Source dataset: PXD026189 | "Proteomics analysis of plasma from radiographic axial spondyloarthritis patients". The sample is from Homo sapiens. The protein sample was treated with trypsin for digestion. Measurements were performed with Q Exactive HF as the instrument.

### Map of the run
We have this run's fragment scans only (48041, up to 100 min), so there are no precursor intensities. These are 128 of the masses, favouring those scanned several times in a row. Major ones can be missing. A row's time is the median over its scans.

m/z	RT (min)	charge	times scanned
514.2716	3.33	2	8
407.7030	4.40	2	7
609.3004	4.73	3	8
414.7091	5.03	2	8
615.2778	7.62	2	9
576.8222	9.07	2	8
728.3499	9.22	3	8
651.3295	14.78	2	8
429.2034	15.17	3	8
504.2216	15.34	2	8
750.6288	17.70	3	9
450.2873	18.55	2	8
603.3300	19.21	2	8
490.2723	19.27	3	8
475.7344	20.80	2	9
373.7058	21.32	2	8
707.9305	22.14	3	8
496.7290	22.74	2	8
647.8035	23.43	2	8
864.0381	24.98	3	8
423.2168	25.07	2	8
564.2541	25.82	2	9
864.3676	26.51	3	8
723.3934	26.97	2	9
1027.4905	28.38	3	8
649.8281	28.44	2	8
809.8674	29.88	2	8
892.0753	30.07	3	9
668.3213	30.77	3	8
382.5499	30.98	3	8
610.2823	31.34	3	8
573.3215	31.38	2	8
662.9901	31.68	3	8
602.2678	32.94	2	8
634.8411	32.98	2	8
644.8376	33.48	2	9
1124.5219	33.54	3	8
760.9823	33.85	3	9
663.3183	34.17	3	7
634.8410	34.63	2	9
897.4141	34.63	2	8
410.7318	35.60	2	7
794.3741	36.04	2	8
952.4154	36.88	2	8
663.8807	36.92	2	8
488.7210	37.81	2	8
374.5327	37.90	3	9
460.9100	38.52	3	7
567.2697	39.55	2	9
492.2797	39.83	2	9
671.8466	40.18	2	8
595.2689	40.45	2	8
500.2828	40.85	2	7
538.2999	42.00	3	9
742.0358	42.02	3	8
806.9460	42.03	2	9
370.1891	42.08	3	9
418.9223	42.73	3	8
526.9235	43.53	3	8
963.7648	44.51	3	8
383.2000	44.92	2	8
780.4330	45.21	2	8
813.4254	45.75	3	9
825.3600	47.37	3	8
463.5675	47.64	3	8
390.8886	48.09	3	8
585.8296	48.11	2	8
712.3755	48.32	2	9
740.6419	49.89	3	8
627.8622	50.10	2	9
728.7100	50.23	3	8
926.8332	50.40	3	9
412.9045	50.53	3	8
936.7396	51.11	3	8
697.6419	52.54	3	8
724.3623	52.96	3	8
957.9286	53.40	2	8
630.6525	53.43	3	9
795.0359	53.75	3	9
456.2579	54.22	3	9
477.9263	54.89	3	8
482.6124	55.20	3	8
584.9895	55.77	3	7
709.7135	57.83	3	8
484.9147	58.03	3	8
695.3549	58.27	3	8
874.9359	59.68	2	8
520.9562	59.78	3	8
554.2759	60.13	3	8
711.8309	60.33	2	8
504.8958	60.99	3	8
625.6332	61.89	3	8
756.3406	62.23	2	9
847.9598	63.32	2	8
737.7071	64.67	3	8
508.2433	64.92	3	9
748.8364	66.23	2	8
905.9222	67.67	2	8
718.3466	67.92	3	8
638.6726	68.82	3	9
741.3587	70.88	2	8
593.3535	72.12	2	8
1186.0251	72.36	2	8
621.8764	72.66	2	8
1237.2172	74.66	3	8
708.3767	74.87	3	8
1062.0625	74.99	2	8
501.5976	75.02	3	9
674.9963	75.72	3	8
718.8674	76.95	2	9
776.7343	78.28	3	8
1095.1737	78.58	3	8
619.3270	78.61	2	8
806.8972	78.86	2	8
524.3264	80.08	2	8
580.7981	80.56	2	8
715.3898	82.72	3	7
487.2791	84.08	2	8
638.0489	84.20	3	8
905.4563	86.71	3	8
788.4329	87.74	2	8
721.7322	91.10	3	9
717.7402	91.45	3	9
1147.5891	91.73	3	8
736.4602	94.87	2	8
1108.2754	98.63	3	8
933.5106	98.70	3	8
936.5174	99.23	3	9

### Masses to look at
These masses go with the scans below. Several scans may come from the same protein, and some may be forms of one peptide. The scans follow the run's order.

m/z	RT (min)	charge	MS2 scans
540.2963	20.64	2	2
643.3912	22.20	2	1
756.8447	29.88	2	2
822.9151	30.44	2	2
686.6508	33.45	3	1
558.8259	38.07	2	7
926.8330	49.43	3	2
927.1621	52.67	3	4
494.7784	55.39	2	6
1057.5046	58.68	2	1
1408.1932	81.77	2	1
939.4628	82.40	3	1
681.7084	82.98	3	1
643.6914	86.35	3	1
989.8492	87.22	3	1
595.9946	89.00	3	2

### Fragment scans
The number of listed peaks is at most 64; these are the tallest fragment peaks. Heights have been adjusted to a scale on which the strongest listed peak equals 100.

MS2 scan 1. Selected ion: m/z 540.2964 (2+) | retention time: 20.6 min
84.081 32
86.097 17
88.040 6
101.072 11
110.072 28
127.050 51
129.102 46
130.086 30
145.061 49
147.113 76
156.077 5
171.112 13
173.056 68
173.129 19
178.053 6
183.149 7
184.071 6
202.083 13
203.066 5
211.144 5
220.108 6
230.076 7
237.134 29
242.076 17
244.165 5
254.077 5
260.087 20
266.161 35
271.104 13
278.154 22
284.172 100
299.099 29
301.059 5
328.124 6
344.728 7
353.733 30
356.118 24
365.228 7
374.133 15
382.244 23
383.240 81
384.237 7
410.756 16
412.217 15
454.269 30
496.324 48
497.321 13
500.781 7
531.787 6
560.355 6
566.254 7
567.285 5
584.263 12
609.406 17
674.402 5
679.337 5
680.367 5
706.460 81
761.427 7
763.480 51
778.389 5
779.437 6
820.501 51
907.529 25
Sequences that fit:
1. GDSGGPLIVHK	99%
Source protein: Complement factor B (CFB, P00751)
Peak labels: y(2) 284.172, y(3) 383.240, y(6) 706.460, y(1) 147.113, b(2) 173.056, y(7) 763.480, y(8) 820.501, a(2) 145.061, y(4) 496.324, y(1)-H2O 129.102, y(2)-H2O 266.161, K-NH3 immonium 84.081, y(6)²⁺ 353.733, y(9)²⁺ 454.269, y(1)-NH3 130.086, int(VH) 237.134, b(4)-H2O 299.099, H immonium 110.072, y(9) 907.529, b(5)-H2O 356.118, y(7)²⁺ 382.244, b(3) 260.087, L/I immonium 86.097, b(3)-H2O 242.076, y(5) 609.406, y(8)²⁺ 410.756, b(5) 374.133, int(SGG) 202.083, b(7) 584.263, b(7)-H2O 566.254, int(PL-CO) 183.149, y(3)-H2O 365.228, int(PLIVH) 560.355, precursor-NH3²⁺ 531.787, D immonium 88.040, int(SGG-H2O) 184.071, int(PL) 211.144, int(DS) 203.066, b(8)-H2O 679.337

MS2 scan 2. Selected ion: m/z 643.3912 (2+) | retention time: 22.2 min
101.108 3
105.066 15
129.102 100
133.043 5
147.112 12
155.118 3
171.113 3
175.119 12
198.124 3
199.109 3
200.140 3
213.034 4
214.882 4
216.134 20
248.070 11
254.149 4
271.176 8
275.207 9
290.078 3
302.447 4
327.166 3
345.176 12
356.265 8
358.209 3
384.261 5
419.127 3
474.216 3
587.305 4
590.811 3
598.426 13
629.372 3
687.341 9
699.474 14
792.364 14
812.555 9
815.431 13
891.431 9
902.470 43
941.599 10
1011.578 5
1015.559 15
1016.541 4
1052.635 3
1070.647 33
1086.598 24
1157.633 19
Sequences that fit:
1. SKEQ(deam)LTPLIKK	99%
Source protein: Apolipoprotein A-II (APOA2, P02652)
Peak labels: y(1)-H2O 129.102, y(9) 1070.647, b(2) 216.134, y(6) 699.474, y(5) 598.426, y(1) 147.112, b(3) 345.176, y(8) 941.599, y(7) 812.555, y(2) 275.207, b(9) 1011.578, b(5) 587.305, y(9)-H2O 1052.635, b(2)-NH3 199.109, b(2)-H2O 198.124, b(4) 474.216, K immonium 101.108, b(3)-H2O 327.166

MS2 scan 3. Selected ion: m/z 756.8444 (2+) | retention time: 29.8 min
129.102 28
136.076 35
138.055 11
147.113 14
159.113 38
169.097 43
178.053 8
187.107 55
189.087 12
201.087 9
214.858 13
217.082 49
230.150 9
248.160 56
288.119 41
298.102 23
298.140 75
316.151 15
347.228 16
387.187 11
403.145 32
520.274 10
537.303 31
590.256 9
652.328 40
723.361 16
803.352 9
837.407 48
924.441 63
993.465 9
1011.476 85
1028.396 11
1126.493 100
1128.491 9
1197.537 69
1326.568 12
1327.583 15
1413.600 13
Sequences that fit:
1. VSEADSSNADW(kyn)VTK	90%
Source protein: Complement factor B (CFB, P00751)
Peak labels: y(10) 1126.493, y(9) 1011.476, b(3)-H2O 298.140, y(11) 1197.537, y(8) 924.441, y(2) 248.160, b(2) 187.107, int(SE) 217.082, y(7) 837.407, b(2)-H2O 169.097, int(SEA) 288.119, y(5) 652.328, a(2) 159.113, int(SEAD) 403.145, y(4) 537.303, y(1)-H2O 129.102, y(6) 723.361, y(3) 347.228, y(12) M+1 1327.583, b(3) 316.151, y(1) 147.113, y(13) 1413.600, y(12) 1326.568, int(SE-CO) 189.087, b(4) 387.187, y(4)-NH3 520.274, y(9)-H2O 993.465, int(EA) 201.087, y(2)-H2O 230.150

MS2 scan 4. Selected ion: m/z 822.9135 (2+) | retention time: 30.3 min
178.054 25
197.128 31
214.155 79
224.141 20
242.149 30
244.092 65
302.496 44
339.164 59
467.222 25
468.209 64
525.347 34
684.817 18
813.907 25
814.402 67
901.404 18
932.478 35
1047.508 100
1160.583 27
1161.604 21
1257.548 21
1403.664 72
Sequences that fit:
1. QLNEIN(deam)YEDHKLK	99%
Source protein: Complement factor B (CFB, P00751)
Peak labels: y(8) 1047.508, a(2) 214.155, y(11) 1403.664, precursor-NH3²⁺ 814.402, int(NE) 244.092, b(4)-NH3 468.209, b(3)-NH3 339.164, y(7) 932.478, y(4) 525.347, b(2) 242.149, y(9) 1160.583, precursor-H2O²⁺ 813.907, b(4)-H2O 467.222, b(10) 1257.548, b(2)-H2O 224.141, b(11)-NH3²⁺ 684.817

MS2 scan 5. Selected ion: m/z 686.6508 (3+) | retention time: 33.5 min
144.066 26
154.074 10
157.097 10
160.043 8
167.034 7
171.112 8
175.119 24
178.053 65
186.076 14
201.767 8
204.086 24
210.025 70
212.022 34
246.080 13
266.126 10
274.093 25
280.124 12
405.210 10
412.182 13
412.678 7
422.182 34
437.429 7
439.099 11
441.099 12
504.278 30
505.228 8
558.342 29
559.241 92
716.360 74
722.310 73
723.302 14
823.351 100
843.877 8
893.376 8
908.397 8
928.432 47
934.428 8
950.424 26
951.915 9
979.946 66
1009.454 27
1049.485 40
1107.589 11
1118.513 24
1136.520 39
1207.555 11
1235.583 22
Sequences that fit:
1. VGSQ(deam)YRLEDSVTYHC(cam)SR	85%
Source protein: Complement factor B (CFB, P00751)
Peak labels: y(6) 823.351, y(4) 559.241, y(5) 722.310, y(16)²⁺ 979.946, b(9) 1049.485, b(10) 1136.520, y(3) 422.182, y(8) 1009.454, b(10)-H2O 1118.513, y(1) 175.119, b(11) 1235.583, y(6)²⁺ 412.182, y(4)²⁺ 280.124, b(2) 157.097, y(8)²⁺ 505.228

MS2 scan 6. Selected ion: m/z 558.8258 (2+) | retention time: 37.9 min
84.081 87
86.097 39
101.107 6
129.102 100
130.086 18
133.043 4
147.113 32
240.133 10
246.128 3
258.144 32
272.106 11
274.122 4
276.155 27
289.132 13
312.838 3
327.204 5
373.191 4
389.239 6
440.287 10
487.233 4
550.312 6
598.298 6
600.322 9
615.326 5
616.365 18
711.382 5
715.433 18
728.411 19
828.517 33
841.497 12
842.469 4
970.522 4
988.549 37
Sequences that fit:
1. KC(cam)LVNLIEK	99%
Source protein: Complement factor B (CFB, P00751)
Peak labels: y(1)-H2O 129.102, K-NH3 immonium 84.081, L/I immonium 86.097, y(8) 988.549, y(7) 828.517, y(2)-H2O 258.144, y(1) 147.113, y(2) 276.155, b(6) 728.411, y(5) 616.365, y(6) 715.433, y(1)-NH3 130.086, b(2) 289.132, b(7) 841.497, b(2)-NH3 272.106, int(LVNL) 440.287, y(3) 389.239, a(1) 101.107, precursor-NH3²⁺ 550.312, b(5)-NH3 598.298, int(LVN) 327.204, b(6)-NH3 711.382, b(5) 615.326, int(C(cam)LV) 373.191, C(cam) immonium 133.043, int(C(cam)L) 274.122, int(C(cam)LVN) 487.233, int(C(cam)L-CO) 246.128

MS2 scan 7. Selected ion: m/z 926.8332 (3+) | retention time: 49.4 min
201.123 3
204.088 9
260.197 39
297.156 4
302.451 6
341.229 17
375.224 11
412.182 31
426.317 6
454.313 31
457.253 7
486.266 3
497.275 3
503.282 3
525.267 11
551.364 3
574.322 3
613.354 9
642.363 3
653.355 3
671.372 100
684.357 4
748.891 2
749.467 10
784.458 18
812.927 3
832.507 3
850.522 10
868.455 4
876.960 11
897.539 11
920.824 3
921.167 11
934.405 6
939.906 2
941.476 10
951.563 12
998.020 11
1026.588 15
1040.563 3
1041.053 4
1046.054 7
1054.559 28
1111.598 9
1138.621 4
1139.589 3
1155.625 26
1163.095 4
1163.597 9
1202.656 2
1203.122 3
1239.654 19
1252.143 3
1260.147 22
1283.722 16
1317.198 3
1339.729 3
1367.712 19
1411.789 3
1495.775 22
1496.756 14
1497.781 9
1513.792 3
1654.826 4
Sequences that fit:
1. ALRLPPTTTC(cam)QQQKEELLPAQDIK	99%
Source protein: Complement factor B (CFB, P00751)
Peak labels: y(6) 671.372, y(2) 260.197, int(PAQD) 412.182, b(4) 454.313, b(18)²⁺ 1054.559, y(10) 1155.625, b(22)²⁺ 1260.147, b(13) 1495.775, b(12) 1367.712, b(11) 1239.654, y(7) 784.458, b(3) 341.229, y(11) 1283.722, y(9) 1026.588, b(9) 951.563, y(8) 897.539, y(3) 375.224, b(17)²⁺ 998.020, b(15)²⁺ 876.960, int(PAQDI) 525.267, precursor-NH3³⁺ 921.167, b(16)²⁺ 941.476, b(7) 749.467, b(8) 850.522, b(10) 1111.598, y(20)²⁺ M+1 1163.597, b(18)-NH3²⁺ 1046.054, a(4) 426.317, b(15)-NH3²⁺ 868.455, int(PAQ) 297.156, b(12)²⁺ 684.357, y(20)²⁺ 1163.095, b(20)²⁺ 1138.621, precursor-H2O³⁺ 920.824, b(5) 551.364, y(5) 574.322, y(6)-H2O 653.355, y(4) 503.282, b(8)-H2O 832.507, y(11)²⁺ 642.363, y(12) 1411.789

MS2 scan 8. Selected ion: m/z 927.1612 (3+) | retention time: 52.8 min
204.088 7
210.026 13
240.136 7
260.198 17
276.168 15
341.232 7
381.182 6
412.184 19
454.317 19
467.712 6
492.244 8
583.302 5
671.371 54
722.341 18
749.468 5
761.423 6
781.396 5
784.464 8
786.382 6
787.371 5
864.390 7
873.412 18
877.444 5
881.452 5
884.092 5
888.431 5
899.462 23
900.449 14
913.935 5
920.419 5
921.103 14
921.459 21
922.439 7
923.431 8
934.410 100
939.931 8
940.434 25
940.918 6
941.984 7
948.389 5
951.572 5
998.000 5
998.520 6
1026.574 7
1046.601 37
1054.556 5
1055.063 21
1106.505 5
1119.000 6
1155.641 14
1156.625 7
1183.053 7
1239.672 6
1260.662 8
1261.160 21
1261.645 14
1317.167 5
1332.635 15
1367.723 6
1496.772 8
Against scan 7, the neutral mass is about 0.98 Da heavier. The peaks in common include that scan's b(9), b(11), b(12), y(2), y(6), y(7), y(9) and y(10). Shifted by that mass, divided by the ion's charge: scan 7's b(13) to 1496.772, b(15)²⁺ to 877.444, b(16)²⁺ to 941.984, b(17)²⁺ to 998.520, b(18)²⁺ to 1055.063.
Sequences that fit:
1. ALRLPPTTTC(cam)QQQ(deam)KEELLPAQDIK	90%
2. ALRLPPTTTC(cam)QQ(deam)QKEELLPAQDIK	10%
Source protein: Complement factor B (CFB, P00751)
Peak labels (best match): y(6) 671.371, b(22)²⁺ M+1 1261.160, b(18)²⁺ 1055.063, b(4) 454.317, int(PAQD) 412.184, y(2) 260.198, y(10) 1155.641, y(7) 784.464, b(22)²⁺ 1260.662, b(13) 1496.772, y(9) 1026.574, b(3) 341.232, b(16)²⁺ 941.984, b(12) 1367.723, b(11) 1239.672, b(17)²⁺ 998.520, b(23)²⁺ 1317.167, b(7) 749.468, b(9) 951.572, b(15)²⁺ 877.444

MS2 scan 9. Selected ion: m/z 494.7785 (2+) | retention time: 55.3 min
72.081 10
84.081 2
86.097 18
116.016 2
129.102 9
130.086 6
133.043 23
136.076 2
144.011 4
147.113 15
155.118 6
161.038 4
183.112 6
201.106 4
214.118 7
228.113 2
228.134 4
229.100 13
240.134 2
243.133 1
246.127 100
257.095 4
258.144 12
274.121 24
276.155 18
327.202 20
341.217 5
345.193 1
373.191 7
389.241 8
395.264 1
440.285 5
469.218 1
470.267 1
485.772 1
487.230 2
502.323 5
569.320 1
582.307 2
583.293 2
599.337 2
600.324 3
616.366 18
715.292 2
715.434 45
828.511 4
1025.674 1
Compared with scan 6, this peptide measures about 128.09 Da lighter. Shared peaks include scan 6's y(1), y(2), y(3), y(5), y(6) and y(7). Shifted by that mass: scan 6's b(5) to 487.230 (b(4) here).
Sequences that fit:
1. C(cam)LVNLIEK	99%
Source protein: Complement factor B (CFB, P00751)
Peak labels: a(2) 246.127, y(6) 715.434, b(2) 274.121, a(1) 133.043, int(LVN) 327.202, y(5) 616.366, y(2) 276.155, L/I immonium 86.097, y(1) 147.113, y(2)-H2O 258.144, V immonium 72.081, y(1)-H2O 129.102, y(3) 389.241, b(3) 373.191, int(VN) 214.118, y(1)-NH3 130.086, int(LVNL) 440.285, y(4) 502.323, int(NLI) 341.217, y(7) 828.511, int(NL) 228.134, b(5)-NH3 583.293, K-NH3 immonium 84.081, b(4) 487.230, b(5)-H2O 582.307, y(5)-NH3 599.337, int(IE) 243.133, a(3) 345.193, b(4)-H2O 469.218, precursor-H2O²⁺ 485.772

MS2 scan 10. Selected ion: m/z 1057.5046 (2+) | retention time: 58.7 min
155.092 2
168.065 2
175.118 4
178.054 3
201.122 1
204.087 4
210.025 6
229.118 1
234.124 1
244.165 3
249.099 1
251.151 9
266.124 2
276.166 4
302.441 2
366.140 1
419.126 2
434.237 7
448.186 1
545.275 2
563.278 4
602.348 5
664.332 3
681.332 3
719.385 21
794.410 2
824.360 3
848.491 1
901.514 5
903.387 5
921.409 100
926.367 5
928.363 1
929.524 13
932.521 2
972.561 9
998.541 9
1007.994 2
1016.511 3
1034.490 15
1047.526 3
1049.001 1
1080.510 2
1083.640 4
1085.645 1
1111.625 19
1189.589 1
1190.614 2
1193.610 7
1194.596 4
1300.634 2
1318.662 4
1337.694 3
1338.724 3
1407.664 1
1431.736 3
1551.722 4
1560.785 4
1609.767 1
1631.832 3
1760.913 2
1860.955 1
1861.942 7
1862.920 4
Sequences that fit:
1. YGQTIRPIC(triox)LPC(cam)TEGTTR	90%
Source protein: Complement factor B (CFB, P00751)
Peak labels: y(8) 921.409, b(6) 719.385, y(9) 1034.490, b(8) 929.524, b(10) 1193.610, y(4) 434.237, y(8)-H2O 903.387, y(2) 276.166, b(13) 1551.722, b(5) 563.278, y(1) 175.118, y(7) 824.360, y(6) 664.332, b(5)-H2O 545.275, b(9) 1080.510, precursor-NH3²⁺ 1049.001

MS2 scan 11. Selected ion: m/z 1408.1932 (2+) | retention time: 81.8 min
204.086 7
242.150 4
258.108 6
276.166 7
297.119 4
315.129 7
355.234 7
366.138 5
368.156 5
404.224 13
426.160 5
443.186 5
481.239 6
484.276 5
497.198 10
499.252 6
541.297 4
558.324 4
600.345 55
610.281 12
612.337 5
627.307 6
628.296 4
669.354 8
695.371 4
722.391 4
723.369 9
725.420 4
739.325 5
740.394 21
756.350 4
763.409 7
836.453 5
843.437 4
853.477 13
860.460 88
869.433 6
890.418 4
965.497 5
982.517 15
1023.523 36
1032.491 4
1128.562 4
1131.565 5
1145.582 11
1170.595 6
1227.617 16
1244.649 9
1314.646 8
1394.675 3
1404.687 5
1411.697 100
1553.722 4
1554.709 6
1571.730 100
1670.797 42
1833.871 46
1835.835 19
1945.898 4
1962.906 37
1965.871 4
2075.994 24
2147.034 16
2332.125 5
Sequences that fit:
1. LLQEGQALEYVC(cam)PSGFYPYPVQTR	99%
Source protein: Complement factor B (CFB, P00751)
Peak labels: y(12) 1411.697, y(13) 1571.730, y(7) 860.460, y(5) 600.345, y(15) 1833.871, y(14) 1670.797, y(16) 1962.906, y(8) 1023.523, y(17) 2075.994, b(7) 740.394, y(10) 1227.617, y(18) 2147.034, b(9) 982.517, y(3) 404.224, b(8) 853.477, b(10) 1145.582, b(7)-NH3 723.369, b(11) 1244.649, b(6) 669.354, y(11) 1314.646, b(3) 355.234, int(QEG) 315.129, y(2) 276.166, y(6) 763.409, y(13)-NH3 1554.709, int(QE) 258.108, y(9) 1170.595, b(8)-NH3 836.453, b(4) 484.276, b(9)-NH3 965.497, int(QEGQ) 443.186, b(12) 1404.687, int(QEG-H2O) 297.119, int(LQ) 242.150, b(5) 541.297, y(7)-NH3 843.437, b(10)-NH3 1128.562, y(13)-H2O 1553.722, y(12)-NH3 1394.675

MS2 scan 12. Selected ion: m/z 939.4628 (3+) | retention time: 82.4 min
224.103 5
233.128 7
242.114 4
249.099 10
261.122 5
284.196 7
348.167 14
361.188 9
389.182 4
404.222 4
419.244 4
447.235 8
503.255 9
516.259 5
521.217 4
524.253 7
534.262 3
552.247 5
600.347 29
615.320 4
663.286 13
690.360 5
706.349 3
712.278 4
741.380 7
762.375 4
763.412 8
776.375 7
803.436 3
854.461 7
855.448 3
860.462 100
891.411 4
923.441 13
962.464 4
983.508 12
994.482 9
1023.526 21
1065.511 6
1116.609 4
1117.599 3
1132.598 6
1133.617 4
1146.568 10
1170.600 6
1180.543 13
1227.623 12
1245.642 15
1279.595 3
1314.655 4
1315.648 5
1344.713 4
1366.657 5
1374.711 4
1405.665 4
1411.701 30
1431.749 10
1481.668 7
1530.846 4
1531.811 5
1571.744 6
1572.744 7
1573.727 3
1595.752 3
Compared with scan 11, the neutral mass is about 0.99 Da heavier. Recurring here: that scan's y(6), y(7), y(8), y(9), y(10), y(11), y(12) and y(13). Moved by the same mass: that scan's b(7) to 741.380, b(8) to 854.461, b(9) to 983.508, b(10) to 1146.568, b(11) to 1245.642.
Sequences that fit:
1. LLQEGQ(deam)ALEYVC(cam)PSGFYPYPVQTR	55%
2. LLQ(deam)EGQALEYVC(cam)PSGFYPYPVQTR	40%
Source protein: Complement factor B (CFB, P00751)
Peak labels (best match): y(7) 860.462, y(12) 1411.701, y(5) 600.347, y(8) 1023.526, b(11) 1245.642, b(9) 983.508, y(10) 1227.623, b(10) 1146.568, y(8)-H2O²⁺ 503.255, y(6) 763.412, int(YP-CO) 233.128, b(7) 741.380, b(8) 854.461, b(14)-NH3 1572.744, y(9) 1170.600, y(18)-NH3²⁺ 1065.511, y(13) 1571.744, int(PSG-H2O) 224.103, int(PSGFY) 552.247, int(YP) 261.122, y(11) M+1 1315.648, y(11) 1314.655, int(PSGF) 389.182, int(PSG) 242.114, b(12) 1405.665, y(3) 404.222, y(12)²⁺ 706.349

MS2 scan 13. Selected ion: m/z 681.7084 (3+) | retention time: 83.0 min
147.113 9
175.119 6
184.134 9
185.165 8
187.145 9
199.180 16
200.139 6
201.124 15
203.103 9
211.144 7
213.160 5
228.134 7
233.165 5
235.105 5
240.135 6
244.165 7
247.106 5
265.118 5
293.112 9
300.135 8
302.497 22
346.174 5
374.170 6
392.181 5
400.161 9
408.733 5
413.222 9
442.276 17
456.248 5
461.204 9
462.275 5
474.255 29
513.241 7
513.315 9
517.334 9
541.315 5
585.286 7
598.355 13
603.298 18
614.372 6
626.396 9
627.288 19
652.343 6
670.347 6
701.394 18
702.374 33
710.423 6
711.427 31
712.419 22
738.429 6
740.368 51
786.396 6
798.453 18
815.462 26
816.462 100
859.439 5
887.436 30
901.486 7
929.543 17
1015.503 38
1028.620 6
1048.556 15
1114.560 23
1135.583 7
Sequences that fit:
1. DFHINLFQVLPW(ox)LKEK	70%
2. DFHINLFQVLP(ox)WLKEK	5%
Source protein: Complement factor B (CFB, P00751), if the peptide is right
Peak labels (best match): y(6) 816.462, b(6) 740.368, b(8) 1015.503, y(5)-NH3 702.374, b(7) 887.436, b(9) 1114.560, b(5) 627.288, y(5)-H2O 701.394, y(6)-H2O 798.453, y(7) 929.543, y(1) 147.113, y(4) 517.334, b(3) 400.161, int(VL-CO) 185.165, int(PW(ox)) 300.135, int(LP) 211.144, int(IN) 228.134, b(4) 513.241, y(8) 1028.620, int(IN-CO) 200.139, a(7) 859.439, int(VL) 213.160, a(2) 235.105, int(PW(ox)LK) 541.315, y(6)²⁺ 408.733

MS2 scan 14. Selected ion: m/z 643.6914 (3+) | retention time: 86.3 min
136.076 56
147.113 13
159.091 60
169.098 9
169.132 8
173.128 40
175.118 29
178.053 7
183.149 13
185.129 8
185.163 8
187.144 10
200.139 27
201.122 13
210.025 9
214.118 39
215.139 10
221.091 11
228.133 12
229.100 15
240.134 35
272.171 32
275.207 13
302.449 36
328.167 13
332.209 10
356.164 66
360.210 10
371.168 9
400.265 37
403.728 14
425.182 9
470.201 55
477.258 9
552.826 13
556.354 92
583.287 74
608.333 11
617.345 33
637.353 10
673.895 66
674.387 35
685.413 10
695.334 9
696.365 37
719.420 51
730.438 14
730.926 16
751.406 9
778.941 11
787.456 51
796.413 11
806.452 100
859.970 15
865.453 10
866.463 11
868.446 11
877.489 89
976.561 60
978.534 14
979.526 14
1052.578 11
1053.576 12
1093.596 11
Sequences that fit:
1. C(pyrocam)LVNLIEKVASYGVKPR	70%
Source protein: Complement factor B (CFB, P00751), if the peptide is right
Peak labels: y(7) 806.452, y(5) 556.354, y(8) 877.489, b(5) 583.287, y(12)²⁺ 673.895, b(3) 356.164, y(9) 976.561, Y immonium 136.076, b(4) 470.201, y(14)²⁺ 787.456, y(6) 719.420, int(VN) 214.118, b(6) 696.365, y(3) 400.265, y(11)²⁺ 617.345, y(2) 272.171, y(1) 175.118, int(NL-CO) 200.139, a(2) 229.100, y(7)²⁺ 403.728, y(13)²⁺ 730.438, y(10)²⁺ 552.826, a(3) 328.167, b(9) M+1 1053.576, int(NL) 228.133, y(14)-NH3²⁺ 778.941, b(9) 1052.578, int(YG) 221.091, y(6)²⁺ 360.210, b(8)²⁺ 477.258

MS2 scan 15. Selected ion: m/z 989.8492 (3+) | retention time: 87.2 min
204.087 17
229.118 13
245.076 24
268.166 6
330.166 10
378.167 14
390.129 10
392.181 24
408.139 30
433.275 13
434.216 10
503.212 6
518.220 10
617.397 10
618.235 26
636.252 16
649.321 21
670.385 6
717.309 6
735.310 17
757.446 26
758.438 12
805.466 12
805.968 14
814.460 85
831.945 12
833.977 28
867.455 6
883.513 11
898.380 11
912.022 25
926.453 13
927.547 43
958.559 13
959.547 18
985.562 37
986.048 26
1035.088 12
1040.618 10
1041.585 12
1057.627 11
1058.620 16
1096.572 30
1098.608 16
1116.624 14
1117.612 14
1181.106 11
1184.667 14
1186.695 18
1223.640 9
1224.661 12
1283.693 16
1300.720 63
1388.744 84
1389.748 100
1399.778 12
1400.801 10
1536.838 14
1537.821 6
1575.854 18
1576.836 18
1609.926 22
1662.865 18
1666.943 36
Sequences that fit:
1. EDYLDVYVFGVGPLVNQVN(deam)INALASKK isolated at M+1	90%
Source protein: Complement factor B (CFB, P00751)
Peak labels: y(12) 1300.720, y(19)²⁺ 985.562, y(16) 1666.943, b(3) 408.139, y(16)²⁺ 833.977, b(5)-H2O 618.235, y(18)²⁺ 912.022, b(2) 245.076, int(DYL) 392.181, y(15) 1609.926, y(9) 959.547, b(6) 735.310, b(5) 636.252, y(10) 1058.620, y(12)-NH3 1283.693, int(DVY) 378.167, y(21)²⁺ 1116.624, y(15)²⁺ M+1 805.968, y(4) 433.275, int(LD) 229.118, y(13) 1399.778, y(20)²⁺ 1035.088, y(15)²⁺ 805.466, y(10)-NH3 1041.585, b(7) 898.380, y(17)²⁺ 883.513, y(10)-H2O 1040.618, b(3)-H2O 390.129, y(6) 617.397, b(4)-H2O 503.212, int(GPL) 268.166, b(6)-H2O 717.309

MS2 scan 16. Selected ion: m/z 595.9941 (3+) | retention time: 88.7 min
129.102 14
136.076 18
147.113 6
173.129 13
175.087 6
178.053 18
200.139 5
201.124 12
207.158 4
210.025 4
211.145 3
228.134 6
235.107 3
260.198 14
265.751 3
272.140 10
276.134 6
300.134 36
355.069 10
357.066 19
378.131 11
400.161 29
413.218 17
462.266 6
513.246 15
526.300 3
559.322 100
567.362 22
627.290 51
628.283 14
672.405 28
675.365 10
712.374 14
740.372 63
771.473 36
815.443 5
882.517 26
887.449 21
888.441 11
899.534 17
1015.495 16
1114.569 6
Sequences that fit:
1. DFHINLFQVLPW(ox)LK	75%
Source protein: Complement factor B (CFB, P00751), if the peptide is right
Peak labels: y(4) 559.322, b(6) 740.372, b(5) 627.290, int(PW(ox)) 300.134, y(6) 771.473, b(3) 400.161, y(5) 672.405, y(7)-NH3 882.517, b(7) 887.449, int(LPW(ox)) 413.218, y(7) 899.534, b(8) 1015.495, b(4) 513.246, y(1)-H2O 129.102, y(2) 260.198, a(6) 712.374, int(PW(ox)-CO) 272.140, int(IN) 228.134, y(1) 147.113, b(9) 1114.569, y(3) 462.266, int(FQ) 276.134, int(IN-CO) 200.139, a(2) 235.107, int(LP) 211.145, int(LPW(ox)L) 526.300

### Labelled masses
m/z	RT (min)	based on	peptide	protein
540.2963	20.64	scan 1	GDSGGPLIVHK	CFB
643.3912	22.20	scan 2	SKEQ(deam)LTPLIKK	APOA2
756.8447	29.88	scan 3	VSEADSSNADW(kyn)VTK	CFB
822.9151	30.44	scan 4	QLNEIN(deam)YEDHKLK	CFB
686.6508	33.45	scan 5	VGSQ(deam)YRLEDSVTYHC(cam)SR	CFB
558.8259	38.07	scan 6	KC(cam)LVNLIEK	CFB
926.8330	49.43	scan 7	ALRLPPTTTC(cam)QQQKEELLPAQDIK	CFB
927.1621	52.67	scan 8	ALRLPPTTTC(cam)QQQ(deam)KEELLPAQDIK (site uncertain)	CFB
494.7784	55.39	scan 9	C(cam)LVNLIEK	CFB
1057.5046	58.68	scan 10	YGQTIRPIC(triox)LPC(cam)TEGTTR	CFB
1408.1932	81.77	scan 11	LLQEGQALEYVC(cam)PSGFYPYPVQTR	CFB
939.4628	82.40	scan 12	LLQEGQ(deam)ALEYVC(cam)PSGFYPYPVQTR (site uncertain)	CFB
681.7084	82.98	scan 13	DFHINLFQVLPW(ox)LKEK (uncertain)	CFB, if the peptide is right
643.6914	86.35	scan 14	C(pyrocam)LVNLIEKVASYGVKPR (uncertain)	CFB, if the peptide is right
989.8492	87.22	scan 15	EDYLDVYVFGVGPLVNQVN(deam)INALASKK isolated at M+1	CFB
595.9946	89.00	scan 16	DFHINLFQVLPW(ox)LK (uncertain)	CFB, if the peptide is right

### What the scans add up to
- Scans 1, 3, 4, 5, 6, 7, 8, 9, 10, 11, 12 and 15: 10 peptides of Complement factor B (CFB, P00751). These scans cover residues 51-74, 177-193, 291-299, 324-350, 420-446, 588-629 and 697-707 of its 764 residues. Scans 13, 14 and 16 may belong here too.